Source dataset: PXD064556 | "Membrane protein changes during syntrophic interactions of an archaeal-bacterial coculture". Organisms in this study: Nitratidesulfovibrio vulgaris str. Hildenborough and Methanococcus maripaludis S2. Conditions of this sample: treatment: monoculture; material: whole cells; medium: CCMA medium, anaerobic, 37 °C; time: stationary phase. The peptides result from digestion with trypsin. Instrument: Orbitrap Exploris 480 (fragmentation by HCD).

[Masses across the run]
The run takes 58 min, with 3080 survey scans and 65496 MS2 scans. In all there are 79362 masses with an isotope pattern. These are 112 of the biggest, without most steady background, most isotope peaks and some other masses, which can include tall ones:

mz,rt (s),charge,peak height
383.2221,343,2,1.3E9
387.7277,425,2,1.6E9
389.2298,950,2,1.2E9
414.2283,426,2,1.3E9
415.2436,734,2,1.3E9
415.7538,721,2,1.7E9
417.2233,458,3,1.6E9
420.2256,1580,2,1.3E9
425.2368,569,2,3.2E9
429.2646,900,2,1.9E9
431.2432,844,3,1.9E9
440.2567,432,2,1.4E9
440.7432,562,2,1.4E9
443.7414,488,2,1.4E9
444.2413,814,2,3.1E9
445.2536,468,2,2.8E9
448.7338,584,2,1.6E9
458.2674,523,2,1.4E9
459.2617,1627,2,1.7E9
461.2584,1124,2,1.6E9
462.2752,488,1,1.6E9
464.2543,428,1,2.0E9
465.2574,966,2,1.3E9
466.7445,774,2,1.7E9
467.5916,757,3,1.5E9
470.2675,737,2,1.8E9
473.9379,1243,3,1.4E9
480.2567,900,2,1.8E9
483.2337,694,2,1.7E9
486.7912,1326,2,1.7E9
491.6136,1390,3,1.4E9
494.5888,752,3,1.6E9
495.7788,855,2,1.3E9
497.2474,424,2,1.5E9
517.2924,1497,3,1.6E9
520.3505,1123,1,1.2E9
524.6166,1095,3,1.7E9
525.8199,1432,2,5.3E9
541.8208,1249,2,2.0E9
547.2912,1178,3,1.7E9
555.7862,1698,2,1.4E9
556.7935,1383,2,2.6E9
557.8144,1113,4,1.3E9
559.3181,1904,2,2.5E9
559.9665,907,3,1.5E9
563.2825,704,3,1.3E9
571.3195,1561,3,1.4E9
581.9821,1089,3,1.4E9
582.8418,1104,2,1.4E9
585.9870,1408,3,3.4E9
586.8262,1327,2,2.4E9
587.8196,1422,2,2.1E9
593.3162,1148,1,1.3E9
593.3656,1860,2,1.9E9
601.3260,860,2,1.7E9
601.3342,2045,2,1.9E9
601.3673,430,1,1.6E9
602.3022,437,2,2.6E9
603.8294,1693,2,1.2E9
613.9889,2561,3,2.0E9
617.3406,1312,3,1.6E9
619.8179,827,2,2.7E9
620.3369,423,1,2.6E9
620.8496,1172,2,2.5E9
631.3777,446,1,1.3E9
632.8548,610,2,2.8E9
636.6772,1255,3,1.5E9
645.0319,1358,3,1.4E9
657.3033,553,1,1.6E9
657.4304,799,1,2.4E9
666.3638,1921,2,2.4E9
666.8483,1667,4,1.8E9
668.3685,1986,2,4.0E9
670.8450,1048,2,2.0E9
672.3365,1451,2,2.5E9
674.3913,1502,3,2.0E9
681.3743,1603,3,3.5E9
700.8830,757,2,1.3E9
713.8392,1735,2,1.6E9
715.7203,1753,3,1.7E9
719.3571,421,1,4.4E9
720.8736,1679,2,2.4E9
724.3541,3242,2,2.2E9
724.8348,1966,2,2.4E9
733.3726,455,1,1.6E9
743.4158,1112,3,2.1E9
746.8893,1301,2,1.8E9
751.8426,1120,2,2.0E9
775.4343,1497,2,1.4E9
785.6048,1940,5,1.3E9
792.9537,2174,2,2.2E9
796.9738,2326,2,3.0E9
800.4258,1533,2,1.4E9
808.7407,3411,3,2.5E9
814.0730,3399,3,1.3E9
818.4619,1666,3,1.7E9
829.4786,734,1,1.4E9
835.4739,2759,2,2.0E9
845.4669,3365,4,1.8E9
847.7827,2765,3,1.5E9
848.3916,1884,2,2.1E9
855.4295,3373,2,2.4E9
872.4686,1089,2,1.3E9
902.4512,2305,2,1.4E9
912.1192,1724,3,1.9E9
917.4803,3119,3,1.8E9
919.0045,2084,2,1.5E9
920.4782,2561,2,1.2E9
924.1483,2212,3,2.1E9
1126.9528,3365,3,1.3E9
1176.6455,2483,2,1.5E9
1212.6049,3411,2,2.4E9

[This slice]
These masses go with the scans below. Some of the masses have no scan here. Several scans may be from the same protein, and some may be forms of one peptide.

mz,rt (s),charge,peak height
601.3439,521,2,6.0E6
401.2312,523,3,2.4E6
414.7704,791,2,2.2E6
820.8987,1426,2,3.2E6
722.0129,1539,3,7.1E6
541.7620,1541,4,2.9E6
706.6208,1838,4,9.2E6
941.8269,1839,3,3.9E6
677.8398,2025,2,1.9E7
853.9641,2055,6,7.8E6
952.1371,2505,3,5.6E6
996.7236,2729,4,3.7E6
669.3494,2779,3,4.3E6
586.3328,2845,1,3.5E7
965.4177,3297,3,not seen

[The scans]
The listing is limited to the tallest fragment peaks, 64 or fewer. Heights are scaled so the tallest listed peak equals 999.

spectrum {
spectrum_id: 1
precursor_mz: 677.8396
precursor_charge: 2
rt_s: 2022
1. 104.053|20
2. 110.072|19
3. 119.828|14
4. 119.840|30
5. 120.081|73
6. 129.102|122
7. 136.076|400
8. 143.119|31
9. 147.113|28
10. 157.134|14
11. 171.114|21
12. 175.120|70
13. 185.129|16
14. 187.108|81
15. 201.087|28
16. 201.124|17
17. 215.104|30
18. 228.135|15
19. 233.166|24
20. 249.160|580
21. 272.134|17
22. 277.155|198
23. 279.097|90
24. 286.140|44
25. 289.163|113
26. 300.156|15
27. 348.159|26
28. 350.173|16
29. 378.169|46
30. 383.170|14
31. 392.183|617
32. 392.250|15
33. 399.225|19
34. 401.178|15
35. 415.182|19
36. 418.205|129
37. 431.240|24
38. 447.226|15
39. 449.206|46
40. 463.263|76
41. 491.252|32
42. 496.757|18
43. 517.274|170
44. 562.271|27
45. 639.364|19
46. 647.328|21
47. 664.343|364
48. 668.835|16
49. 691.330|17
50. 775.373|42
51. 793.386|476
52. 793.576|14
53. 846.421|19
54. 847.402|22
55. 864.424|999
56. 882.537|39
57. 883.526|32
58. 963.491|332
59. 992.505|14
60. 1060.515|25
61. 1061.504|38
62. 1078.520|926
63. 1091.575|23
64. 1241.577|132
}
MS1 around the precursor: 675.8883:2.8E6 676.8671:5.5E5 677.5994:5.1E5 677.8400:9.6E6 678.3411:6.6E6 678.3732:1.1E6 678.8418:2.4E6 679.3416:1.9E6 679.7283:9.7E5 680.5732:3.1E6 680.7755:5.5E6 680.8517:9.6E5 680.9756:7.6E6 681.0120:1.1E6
Fragment annotation: 175.120 [y1], 289.163 [y2], 418.205 [y3], 517.274 [y4], 664.343 [y5], 793.386 [y6], 864.424 [y7], 963.491 [y8], 1078.520 [y9], 1241.577 [y10], 277.155 [b2], 392.183 [b3], 491.252 [b4], 691.330 [b6], 272.134 [y2-17], 401.178 [y3-17], 775.373 [y6-18], 847.402 [y7-17], 1060.515 [y9-18], 249.160 [a2], 668.835 [parent-18^2+], 143.119 [int. VA-28], 171.114 [int. VA], 187.108 [int. DV-28], 201.087 [int. AE], 215.104 [int. DV], 279.097 [int. YD], 286.140 [int. DVA], 300.156 [int. VAE], 378.169 [int. YDV], 415.182 [int. DVAE], 447.226 [int. VAEF], 449.206 [int. YDVA], 120.081 [immonium F], 136.076 [immonium Y]
Best hit: LYDVAEFVENR
Confidence in the match: very strong, 99%
From: Methionine aminopeptidase (map, Q6LXA8)

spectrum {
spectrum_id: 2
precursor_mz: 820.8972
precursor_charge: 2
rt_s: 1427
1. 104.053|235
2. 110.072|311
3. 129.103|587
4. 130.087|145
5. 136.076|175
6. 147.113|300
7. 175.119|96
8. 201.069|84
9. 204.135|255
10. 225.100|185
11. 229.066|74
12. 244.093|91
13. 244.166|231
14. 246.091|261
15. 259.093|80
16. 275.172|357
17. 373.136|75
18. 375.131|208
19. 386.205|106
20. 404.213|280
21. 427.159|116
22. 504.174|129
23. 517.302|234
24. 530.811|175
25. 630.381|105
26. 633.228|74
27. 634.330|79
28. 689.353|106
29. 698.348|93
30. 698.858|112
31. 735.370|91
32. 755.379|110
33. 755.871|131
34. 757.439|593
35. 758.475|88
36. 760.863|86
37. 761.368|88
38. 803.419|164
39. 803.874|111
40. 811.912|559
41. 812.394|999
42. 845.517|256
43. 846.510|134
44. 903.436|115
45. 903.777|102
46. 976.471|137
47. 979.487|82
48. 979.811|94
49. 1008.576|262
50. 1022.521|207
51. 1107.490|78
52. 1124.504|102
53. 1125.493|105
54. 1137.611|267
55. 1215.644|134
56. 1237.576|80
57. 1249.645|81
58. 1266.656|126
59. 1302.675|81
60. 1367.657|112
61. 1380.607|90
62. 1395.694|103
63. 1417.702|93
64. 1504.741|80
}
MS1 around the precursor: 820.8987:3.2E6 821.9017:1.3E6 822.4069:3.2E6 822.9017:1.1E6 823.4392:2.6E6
Fragment annotation: 147.113 [y1], 204.135 [y2], 275.172 [y3], 404.213 [y4], 517.302 [y5], 630.381 [y6], 758.475 [y7], 845.517 [y8], 1008.576 [y9], 1137.611 [y10], 1266.656 [y11], 1395.694 [y12], 698.348 [y12^2+], 755.379 [y13^2+], 246.091 [b2], 375.131 [b3], 504.174 [b4], 633.228 [b5], 1124.504 [b9], 1237.576 [b10], 129.103 [y1-18], 130.087 [y1-17], 386.205 [y4-18], 1249.645 [y11-17], 689.353 [y12-18^2+], 229.066 [b2-17], 812.394 [parent-17^2+], 244.093 [int. NE], 259.093 [int. EE], 373.136 [int. NEE], 104.053 [immonium M], 136.076 [immonium Y]
Best hit: MNEEEYSKIIEAGK
Confidence in the match: very strong, 99%
From: Methionine aminopeptidase (map, Q6LXA8)
Likely also present: HSDSPAAQSIMELGAK/2 at m/z 821.40, with 225.100 [b2], 427.159 [b4], 1125.493 [b11], 1215.644 [y12], 1302.675 [y13], 1417.702 [y14]

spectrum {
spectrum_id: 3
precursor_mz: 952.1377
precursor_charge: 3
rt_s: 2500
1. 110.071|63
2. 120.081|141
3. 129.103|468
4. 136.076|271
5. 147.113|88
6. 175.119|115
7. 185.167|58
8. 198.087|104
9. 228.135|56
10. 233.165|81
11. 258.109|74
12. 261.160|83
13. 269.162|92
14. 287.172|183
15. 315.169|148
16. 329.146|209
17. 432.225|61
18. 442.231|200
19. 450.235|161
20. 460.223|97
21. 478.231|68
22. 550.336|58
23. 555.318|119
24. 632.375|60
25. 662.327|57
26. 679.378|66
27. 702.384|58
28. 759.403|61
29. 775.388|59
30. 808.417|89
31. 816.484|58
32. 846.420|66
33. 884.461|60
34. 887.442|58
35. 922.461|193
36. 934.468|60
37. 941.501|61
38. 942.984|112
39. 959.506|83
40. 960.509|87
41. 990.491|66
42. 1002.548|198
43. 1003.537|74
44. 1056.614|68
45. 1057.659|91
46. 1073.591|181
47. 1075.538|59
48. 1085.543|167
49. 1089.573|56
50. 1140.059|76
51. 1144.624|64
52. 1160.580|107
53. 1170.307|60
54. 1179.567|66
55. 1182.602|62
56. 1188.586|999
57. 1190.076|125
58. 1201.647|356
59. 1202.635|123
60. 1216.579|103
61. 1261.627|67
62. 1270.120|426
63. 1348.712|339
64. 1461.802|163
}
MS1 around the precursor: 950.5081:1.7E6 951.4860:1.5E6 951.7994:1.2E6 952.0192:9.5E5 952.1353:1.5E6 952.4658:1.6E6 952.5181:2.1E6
Fragment annotation: no ion series assigned
Best hit: unassigned

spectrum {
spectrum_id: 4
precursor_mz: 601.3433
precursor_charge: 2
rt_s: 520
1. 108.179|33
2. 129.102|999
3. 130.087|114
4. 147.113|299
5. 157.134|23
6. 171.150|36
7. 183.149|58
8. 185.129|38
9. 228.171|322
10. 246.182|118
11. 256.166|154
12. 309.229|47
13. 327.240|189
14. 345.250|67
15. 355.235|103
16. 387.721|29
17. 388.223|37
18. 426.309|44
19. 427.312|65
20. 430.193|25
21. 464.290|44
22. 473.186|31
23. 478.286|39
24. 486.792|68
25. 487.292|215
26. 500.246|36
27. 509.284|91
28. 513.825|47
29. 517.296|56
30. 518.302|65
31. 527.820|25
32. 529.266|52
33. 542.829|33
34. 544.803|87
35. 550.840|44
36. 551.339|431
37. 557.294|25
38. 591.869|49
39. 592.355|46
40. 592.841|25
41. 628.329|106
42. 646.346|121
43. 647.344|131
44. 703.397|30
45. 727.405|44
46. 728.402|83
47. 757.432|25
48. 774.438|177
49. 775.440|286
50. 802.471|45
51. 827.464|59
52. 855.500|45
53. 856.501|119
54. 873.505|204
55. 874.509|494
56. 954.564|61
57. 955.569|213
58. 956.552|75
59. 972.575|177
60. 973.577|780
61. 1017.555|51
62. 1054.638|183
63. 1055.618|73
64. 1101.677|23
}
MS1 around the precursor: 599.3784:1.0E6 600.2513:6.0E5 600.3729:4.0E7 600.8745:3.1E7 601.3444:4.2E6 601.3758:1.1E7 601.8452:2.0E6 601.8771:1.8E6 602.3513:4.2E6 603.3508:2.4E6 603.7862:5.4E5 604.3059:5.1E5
Fragment annotation: 147.113 [y1], 246.182 [y2], 703.397 [y6], 802.471 [y7], 1017.555 [y9], 509.284 [y9^2+], 544.803 [y10^2+], 185.129 [b2], 129.102 [y1-18], 130.087 [y1-17], 557.294 [y5-18], 157.134 [a2]
Best hit: IASQVKEEAVK
Confidence in the match: strong, 90%
From: Methionine aminopeptidase (map, Q6LXA8)
Likely also present: VKVVKEGDVVK/2 at m/z 600.37, with 228.171 [b2], 327.240 [b3], 345.250 [y3], 426.309 [b4], 517.296 [y5], 646.346 [y6], 774.438 [y7], 855.500 [b8], 873.505 [y8], 954.564 [b9], 972.575 [y9]

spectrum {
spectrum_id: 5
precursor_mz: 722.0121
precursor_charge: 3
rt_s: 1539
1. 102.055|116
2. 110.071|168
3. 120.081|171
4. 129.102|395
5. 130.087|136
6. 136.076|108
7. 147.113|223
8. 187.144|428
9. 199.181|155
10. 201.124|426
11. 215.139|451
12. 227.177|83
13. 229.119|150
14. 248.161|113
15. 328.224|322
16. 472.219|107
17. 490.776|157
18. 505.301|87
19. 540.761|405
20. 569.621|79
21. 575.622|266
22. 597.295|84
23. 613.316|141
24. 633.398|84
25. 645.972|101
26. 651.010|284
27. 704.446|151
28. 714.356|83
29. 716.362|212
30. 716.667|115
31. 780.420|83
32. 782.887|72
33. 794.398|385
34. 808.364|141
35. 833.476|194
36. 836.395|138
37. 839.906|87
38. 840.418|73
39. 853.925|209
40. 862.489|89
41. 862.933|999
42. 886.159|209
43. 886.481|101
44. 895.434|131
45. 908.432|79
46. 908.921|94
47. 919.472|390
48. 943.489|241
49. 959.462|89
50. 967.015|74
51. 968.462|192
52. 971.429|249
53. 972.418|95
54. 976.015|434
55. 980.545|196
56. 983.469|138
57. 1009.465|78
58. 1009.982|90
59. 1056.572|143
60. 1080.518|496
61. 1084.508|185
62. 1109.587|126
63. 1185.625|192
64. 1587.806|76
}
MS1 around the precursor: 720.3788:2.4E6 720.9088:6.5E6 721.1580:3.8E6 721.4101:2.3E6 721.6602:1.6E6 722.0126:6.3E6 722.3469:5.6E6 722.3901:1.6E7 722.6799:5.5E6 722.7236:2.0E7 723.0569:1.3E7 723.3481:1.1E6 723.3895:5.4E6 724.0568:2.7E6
Fragment annotation: 147.113 [y1], 836.395 [y7], 983.469 [y8], 1080.518 [y9], 540.761 [y9^2+], 597.295 [y10^2+], 714.356 [y12^2+], 782.887 [y13^2+], 839.906 [y14^2+], 968.462 [y16^2+], 645.972 [y16^3+], 229.119 [b2], 808.364 [b7], 971.429 [b8], 1084.508 [b9], 908.432 [b15^2+], 1009.465 [b17^2+], 129.102 [y1-18], 130.087 [y1-17], 895.434 [y15-17^2+], 959.462 [y16-18^2+], 201.124 [a2], 102.055 [immonium E], 110.071 [immonium H], 120.081 [immonium F], 136.076 [immonium Y]
Best hit: DIEQNHAYLPFSERDMAK
Confidence in the match: very strong, 99%
From: Methionine aminopeptidase (map, Q6LXA8)
Likely also present: TLLIHSDYLEFEAKEKTK/3 at m/z 722.39, with 215.139 [b2], 248.161 [y2], 328.224 [b3], 505.301 [y4], 633.398 [y5], 833.476 [y7], 943.489 [b8], 980.545 [y8], 1056.572 [b9], 1109.587 [y9], 1185.625 [b10], 1587.806 [y13]

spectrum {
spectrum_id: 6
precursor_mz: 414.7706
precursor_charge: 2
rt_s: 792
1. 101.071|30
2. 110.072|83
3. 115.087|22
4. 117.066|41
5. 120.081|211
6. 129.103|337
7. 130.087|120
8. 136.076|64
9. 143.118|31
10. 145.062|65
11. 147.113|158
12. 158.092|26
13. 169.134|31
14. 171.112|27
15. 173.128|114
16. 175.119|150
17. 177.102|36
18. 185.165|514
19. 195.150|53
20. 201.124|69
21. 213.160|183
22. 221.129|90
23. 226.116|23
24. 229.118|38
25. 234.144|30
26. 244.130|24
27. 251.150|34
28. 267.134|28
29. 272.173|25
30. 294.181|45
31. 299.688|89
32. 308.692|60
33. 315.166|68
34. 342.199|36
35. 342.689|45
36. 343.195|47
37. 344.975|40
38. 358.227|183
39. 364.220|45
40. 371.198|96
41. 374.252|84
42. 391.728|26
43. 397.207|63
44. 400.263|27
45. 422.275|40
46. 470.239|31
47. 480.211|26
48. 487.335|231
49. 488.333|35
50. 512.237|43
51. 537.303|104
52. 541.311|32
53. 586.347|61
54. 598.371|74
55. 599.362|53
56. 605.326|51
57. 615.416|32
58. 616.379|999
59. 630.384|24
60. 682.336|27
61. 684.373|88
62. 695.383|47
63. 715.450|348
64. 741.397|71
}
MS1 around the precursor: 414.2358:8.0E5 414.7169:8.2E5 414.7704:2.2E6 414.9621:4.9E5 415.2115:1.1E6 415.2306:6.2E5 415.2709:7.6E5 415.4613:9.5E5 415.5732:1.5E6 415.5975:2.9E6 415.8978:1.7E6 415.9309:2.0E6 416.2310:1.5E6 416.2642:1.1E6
Fragment annotation: 147.113 [y1], 487.335 [y4], 616.379 [y5], 308.692 [y5^2+], 715.450 [y6], 358.227 [y6^2+], 213.160 [b2], 342.199 [b3], 129.103 [y1-18], 130.087 [y1-17], 598.371 [y5-18], 299.688 [y5-18^2+], 195.150 [b2-18], 185.165 [a2], 201.124 [int. VE-28], 229.118 [int. VE]
Best hit: LVEALRK
Confidence in the match: very weak, 30%
From: Phage integrase family protein (Dvul_1037, A0A0H3A7N0, Nitratidesulfovibrio vulgaris), if the peptide is right

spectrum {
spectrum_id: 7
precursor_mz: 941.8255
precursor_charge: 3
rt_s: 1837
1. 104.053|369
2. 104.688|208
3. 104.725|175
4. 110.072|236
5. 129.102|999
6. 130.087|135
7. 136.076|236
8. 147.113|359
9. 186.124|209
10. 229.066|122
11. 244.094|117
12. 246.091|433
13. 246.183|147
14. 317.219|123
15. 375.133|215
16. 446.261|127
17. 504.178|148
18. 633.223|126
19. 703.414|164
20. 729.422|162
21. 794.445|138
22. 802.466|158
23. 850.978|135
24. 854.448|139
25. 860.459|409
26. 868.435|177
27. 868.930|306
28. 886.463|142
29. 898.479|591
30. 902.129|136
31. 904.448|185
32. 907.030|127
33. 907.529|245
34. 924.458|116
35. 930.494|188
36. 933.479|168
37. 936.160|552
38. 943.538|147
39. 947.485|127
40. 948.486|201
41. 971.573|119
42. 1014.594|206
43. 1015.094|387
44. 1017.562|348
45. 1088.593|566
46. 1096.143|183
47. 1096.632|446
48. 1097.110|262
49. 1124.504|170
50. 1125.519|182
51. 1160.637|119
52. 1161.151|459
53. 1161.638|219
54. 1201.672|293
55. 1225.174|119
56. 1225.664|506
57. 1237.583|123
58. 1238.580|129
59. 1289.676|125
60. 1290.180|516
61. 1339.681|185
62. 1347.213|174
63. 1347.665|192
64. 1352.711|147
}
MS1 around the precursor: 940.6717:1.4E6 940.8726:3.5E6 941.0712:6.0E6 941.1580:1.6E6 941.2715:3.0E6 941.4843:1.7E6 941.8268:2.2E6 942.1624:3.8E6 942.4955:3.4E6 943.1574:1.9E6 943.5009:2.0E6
Relative to scan 2, the neutral mass is about 1182.67 Da heavier. The peaks in common include that scan's b2, b3, b4, b5, b9, b10 and y1. Moved by the same mass, divided by the ion's charge: that scan's y12^2+ to 1289.676 (y23^2+ here).
Fragment annotation: 147.113 [y1], 246.183 [y2], 317.219 [y3], 446.261 [y4], 802.466 [y7], 1017.562 [y9], 1088.593 [y10], 1201.672 [y11], 729.422 [y14^2+], 907.030 [y17^2+], 1014.594 [y19^2+], 1160.637 [y21^2+], 1225.174 [y22^2+], 1289.676 [y23^2+], 246.091 [b2], 375.133 [b3], 504.178 [b4], 633.223 [b5], 1124.504 [b9], 1237.583 [b10], 868.435 [b15^2+], 947.485 [b17^2+], 129.102 [y1-18], 130.087 [y1-17], 229.066 [b2-17], 936.160 [parent-17^3+], 104.053 [immonium M], 136.076 [immonium Y], 868.930 [b15^2+ iso1], 907.529 [y17^2+ iso1], 1015.094 [y19^2+ iso1], 1238.580 [b10 iso1]
Best hit: MNEEEYSKIIEAGKIASQVKEEAVK
Confidence in the match: very strong, 99%
From: Methionine aminopeptidase (map, Q6LXA8)

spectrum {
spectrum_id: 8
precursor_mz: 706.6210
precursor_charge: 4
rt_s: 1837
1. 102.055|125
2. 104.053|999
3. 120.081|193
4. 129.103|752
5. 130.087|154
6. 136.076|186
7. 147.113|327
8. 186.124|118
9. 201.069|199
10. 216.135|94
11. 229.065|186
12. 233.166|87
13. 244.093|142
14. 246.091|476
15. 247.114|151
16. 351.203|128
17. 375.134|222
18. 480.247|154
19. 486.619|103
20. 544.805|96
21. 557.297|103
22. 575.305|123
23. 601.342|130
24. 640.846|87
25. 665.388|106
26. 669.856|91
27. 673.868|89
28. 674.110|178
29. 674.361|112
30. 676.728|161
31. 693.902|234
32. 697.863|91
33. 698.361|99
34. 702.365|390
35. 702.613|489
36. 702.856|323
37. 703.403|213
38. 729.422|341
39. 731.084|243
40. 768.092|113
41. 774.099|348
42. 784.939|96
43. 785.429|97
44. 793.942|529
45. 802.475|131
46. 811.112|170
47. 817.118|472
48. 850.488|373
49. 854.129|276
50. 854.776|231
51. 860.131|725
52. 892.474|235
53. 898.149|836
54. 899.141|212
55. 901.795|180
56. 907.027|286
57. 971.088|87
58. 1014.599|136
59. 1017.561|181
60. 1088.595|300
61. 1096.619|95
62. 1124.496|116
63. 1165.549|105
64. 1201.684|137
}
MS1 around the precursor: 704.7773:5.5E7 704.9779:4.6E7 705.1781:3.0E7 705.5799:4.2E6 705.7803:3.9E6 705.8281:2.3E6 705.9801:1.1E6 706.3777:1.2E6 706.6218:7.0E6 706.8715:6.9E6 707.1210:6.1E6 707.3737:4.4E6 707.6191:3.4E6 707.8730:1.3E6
The same neutral mass as scan 7, at another charge and at about the same time. Shared peaks include scan 7's y1, y7, y9, y10, y11, y14^2+, y17^2+ and y19^2+.
Fragment annotation: 147.113 [y1], 575.305 [y5], 703.403 [y6], 802.475 [y7], 1017.561 [y9], 1088.595 [y10], 544.805 [y10^2+], 1201.684 [y11], 601.342 [y11^2+], 665.388 [y12^2+], 693.902 [y13^2+], 729.422 [y14^2+], 486.619 [y14^3+], 793.942 [y15^2+], 850.488 [y16^2+], 907.027 [y17^2+], 971.088 [y18^2+], 1014.599 [y19^2+], 676.728 [y19^3+], 731.084 [y20^3+], 774.099 [y21^3+], 817.118 [y22^3+], 860.131 [y23^3+], 898.149 [y24^3+], 246.091 [b2], 375.134 [b3], 1124.496 [b9], 129.103 [y1-18], 130.087 [y1-17], 557.297 [y5-18], 784.939 [y15-18^2+], 229.065 [b2-17], 702.365 [parent-17^4+], 186.124 [int. GK], 216.135 [int. SK], 244.093 [int. NE], 102.055 [immonium E], 104.053 [immonium M], 136.076 [immonium Y], 702.613 [parent-17^4+ iso1]
Best hit: MNEEEYSKIIEAGKIASQVKEEAVK
Confidence in the match: very strong, 99%
From: Methionine aminopeptidase (map, Q6LXA8)

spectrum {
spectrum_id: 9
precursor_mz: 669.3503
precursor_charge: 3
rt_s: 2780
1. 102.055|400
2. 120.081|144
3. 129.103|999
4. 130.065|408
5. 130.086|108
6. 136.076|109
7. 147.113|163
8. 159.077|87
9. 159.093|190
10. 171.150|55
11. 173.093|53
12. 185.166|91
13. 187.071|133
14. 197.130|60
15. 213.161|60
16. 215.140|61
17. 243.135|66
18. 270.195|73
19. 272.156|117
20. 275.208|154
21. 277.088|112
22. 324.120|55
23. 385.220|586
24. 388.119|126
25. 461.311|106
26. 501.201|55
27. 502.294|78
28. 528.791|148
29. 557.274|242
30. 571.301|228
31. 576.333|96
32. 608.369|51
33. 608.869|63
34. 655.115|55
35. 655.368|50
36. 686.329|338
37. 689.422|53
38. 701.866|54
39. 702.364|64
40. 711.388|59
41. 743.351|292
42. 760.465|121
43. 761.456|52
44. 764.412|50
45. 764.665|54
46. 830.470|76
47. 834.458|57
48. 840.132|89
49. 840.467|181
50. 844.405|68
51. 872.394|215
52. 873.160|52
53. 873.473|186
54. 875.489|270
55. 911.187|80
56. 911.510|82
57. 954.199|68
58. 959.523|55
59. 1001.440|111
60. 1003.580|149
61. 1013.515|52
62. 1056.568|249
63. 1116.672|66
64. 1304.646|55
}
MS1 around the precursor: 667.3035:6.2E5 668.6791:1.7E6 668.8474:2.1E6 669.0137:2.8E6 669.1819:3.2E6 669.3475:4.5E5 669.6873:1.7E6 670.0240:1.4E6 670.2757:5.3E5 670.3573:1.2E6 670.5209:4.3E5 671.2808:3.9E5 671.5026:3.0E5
Fragment annotation: no ion series assigned
Best hit: no peptide assigned

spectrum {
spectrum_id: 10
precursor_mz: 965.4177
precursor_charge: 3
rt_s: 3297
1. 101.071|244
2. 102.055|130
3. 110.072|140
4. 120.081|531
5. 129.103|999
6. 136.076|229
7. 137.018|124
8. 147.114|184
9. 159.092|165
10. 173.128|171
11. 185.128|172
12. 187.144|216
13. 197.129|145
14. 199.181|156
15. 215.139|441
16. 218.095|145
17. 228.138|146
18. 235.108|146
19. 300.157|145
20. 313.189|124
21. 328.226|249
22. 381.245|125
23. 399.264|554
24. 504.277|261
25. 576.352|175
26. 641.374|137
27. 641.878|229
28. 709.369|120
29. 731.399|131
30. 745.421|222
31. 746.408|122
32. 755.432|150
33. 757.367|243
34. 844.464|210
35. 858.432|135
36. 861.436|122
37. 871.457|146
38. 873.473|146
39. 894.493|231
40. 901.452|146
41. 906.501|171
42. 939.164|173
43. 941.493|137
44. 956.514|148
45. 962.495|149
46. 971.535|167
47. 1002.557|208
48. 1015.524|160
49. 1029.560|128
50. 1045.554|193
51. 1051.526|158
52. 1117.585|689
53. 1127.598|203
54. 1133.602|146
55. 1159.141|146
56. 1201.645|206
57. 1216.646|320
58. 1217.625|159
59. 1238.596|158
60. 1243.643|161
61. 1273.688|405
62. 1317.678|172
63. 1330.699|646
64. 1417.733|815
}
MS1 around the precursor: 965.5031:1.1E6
Fragment annotation: no ion series assigned
Best hit: none found

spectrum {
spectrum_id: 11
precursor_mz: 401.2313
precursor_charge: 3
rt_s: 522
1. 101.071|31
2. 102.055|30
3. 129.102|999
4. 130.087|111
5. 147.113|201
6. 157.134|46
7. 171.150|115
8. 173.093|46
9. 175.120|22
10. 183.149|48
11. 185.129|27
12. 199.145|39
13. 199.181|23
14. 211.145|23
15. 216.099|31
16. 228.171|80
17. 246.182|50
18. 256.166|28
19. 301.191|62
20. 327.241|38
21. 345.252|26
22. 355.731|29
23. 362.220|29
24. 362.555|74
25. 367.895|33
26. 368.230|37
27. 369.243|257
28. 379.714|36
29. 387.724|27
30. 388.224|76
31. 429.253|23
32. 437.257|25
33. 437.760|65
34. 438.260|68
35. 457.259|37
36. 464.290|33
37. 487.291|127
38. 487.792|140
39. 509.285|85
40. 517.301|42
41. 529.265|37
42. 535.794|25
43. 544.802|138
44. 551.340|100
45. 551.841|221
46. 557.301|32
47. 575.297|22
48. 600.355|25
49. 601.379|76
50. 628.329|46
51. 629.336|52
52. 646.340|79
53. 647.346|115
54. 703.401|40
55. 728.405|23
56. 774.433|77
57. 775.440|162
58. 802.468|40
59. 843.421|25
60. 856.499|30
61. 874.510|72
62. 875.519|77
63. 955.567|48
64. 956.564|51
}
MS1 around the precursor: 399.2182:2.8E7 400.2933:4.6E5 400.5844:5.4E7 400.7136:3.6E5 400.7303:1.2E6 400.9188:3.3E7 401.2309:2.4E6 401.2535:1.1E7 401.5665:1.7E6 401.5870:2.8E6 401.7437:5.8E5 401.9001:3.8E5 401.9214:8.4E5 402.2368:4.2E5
The same neutral mass as scan 4, at another charge and at about the same time. Recurring here: scan 4's b2, y1, y2, y6, y7, y9^2+ and y10^2+.
Fragment annotation: 147.113 [y1], 246.182 [y2], 703.401 [y6], 802.468 [y7], 509.285 [y9^2+], 544.802 [y10^2+], 185.129 [b2], 129.102 [y1-18], 130.087 [y1-17], 457.259 [y8-17^2+], 535.794 [y10-18^2+], 157.134 [a2], 101.071 [immonium Q], 102.055 [immonium E]
Best hit: IASQVKEEAVK
Confidence in the match: very strong, 99%
From: Methionine aminopeptidase (map, Q6LXA8)
Likely also present: VKVVKEGDVVK/3 at m/z 400.58, with 228.171 [b2], 327.241 [b3], 345.252 [y3], 517.301 [y5], 646.340 [y6], 774.433 [y7]

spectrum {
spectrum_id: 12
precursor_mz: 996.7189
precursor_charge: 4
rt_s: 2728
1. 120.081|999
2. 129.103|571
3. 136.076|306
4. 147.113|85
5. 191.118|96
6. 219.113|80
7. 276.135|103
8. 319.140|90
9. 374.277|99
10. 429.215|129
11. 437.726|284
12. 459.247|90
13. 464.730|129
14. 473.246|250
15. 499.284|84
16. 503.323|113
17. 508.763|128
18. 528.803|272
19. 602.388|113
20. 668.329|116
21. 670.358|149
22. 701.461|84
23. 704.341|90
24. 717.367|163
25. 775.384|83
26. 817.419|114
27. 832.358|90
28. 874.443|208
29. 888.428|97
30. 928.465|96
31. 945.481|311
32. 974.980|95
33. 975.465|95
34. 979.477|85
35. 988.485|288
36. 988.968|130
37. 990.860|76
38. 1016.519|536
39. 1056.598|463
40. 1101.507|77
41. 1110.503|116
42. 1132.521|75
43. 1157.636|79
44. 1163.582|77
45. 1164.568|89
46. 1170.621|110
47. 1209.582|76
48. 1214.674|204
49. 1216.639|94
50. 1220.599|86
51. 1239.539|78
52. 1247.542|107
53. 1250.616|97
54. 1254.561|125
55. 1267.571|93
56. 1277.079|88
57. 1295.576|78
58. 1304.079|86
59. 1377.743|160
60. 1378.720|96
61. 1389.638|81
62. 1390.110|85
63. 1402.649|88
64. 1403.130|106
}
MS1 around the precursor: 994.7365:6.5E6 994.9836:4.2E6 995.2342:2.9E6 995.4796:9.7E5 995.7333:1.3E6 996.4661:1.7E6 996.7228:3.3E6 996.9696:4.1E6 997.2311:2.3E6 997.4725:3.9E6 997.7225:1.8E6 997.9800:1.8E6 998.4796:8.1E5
Fragment annotation: no ion series assigned
Best hit: unknown

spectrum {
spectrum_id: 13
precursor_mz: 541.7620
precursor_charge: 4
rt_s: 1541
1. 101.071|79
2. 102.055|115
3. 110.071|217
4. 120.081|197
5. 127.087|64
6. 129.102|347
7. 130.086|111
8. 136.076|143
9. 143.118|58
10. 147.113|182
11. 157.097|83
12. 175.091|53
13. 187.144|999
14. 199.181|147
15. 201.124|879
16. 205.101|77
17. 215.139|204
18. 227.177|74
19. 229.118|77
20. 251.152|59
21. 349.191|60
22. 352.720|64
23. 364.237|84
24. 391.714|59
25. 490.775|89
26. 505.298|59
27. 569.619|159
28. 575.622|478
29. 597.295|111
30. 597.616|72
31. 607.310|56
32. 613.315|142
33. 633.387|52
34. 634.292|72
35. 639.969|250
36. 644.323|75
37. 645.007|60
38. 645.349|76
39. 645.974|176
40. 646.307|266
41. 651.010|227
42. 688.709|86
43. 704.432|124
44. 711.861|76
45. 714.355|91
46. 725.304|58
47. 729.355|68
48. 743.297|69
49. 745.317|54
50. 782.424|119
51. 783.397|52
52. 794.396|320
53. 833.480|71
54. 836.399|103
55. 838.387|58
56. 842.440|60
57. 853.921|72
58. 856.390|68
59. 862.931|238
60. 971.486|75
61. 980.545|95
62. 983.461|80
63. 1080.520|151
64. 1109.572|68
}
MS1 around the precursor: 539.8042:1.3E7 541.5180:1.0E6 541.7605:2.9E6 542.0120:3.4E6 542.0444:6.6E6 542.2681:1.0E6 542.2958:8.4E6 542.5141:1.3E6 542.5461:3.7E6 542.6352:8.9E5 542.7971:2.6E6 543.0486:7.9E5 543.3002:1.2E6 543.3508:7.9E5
The same neutral mass as scan 5, in a different charge state and at about the same time. The peaks in common include that scan's b2, y1, y7, y8, y9, y10^2+, y12^2+ and y16^3+.
Fragment annotation: 147.113 [y1], 349.191 [y3], 836.399 [y7], 983.461 [y8], 1080.520 [y9], 597.295 [y10^2+], 714.355 [y12^2+], 645.974 [y16^3+], 229.118 [b2], 129.102 [y1-18], 130.086 [y1-17], 201.124 [a2], 101.071 [immonium Q], 102.055 [immonium E], 110.071 [immonium H], 120.081 [immonium F], 136.076 [immonium Y], 646.307 [y16^3+ iso1]
Best hit: DIEQNHAYLPFSERDMAK
Confidence in the match: strong, 90%
From: Methionine aminopeptidase (map, Q6LXA8)
Likely also present: TLLIHSDYLEFEAKEKTK/4 at m/z 542.04, with 215.139 [b2], 505.298 [y4], 704.432 [y6], 833.480 [y7], 980.545 [y8]

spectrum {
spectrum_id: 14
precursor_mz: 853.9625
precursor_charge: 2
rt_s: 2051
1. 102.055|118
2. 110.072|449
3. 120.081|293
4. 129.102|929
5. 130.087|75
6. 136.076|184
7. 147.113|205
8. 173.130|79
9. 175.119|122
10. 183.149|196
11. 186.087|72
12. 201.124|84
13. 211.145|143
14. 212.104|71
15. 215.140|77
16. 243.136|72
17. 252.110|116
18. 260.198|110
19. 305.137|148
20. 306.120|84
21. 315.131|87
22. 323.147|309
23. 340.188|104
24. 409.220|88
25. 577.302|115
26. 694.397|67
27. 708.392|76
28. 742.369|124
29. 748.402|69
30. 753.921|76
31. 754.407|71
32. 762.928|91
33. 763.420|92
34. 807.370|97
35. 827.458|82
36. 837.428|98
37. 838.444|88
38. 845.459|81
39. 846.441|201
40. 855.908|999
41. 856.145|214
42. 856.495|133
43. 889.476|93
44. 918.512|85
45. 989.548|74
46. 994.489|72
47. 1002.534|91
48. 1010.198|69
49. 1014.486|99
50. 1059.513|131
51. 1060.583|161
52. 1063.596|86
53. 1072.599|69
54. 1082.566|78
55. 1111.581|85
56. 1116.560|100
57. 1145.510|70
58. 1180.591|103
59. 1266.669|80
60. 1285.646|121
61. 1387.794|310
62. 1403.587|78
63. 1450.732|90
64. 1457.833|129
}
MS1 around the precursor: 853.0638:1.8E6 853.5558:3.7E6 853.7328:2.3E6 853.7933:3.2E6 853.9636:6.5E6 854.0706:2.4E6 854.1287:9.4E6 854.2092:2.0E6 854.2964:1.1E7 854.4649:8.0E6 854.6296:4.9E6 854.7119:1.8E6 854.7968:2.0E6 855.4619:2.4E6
Fragment annotation: no ion series assigned
Best hit: unidentified

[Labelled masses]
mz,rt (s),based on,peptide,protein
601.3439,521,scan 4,IASQVKEEAVK,map
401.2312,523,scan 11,IASQVKEEAVK,map
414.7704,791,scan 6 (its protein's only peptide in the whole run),LVEALRK (only a guess),"Phage integrase family protein (A0A0H3A7N0), if the peptide is right (rests on one peptide)"
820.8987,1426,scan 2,MNEEEYSKIIEAGK,map
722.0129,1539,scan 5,DIEQNHAYLPFSERDMAK,map
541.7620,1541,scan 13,DIEQNHAYLPFSERDMAK,map
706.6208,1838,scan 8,MNEEEYSKIIEAGKIASQVKEEAVK,map
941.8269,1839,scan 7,MNEEEYSKIIEAGKIASQVKEEAVK,map
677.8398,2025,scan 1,LYDVAEFVENR,map
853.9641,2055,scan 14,unknown,-
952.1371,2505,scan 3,unknown,-
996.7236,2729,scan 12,unknown,-
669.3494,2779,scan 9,unknown,-
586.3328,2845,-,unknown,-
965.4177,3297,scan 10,unknown,-

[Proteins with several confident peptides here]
- Scans 1, 2, 4, 5, 7, 8, 11 and 13: 5 peptides of Methionine aminopeptidase (map, Q6LXA8). These scans cover residues 1-25, 33-43 and 227-244 of its 295 residues.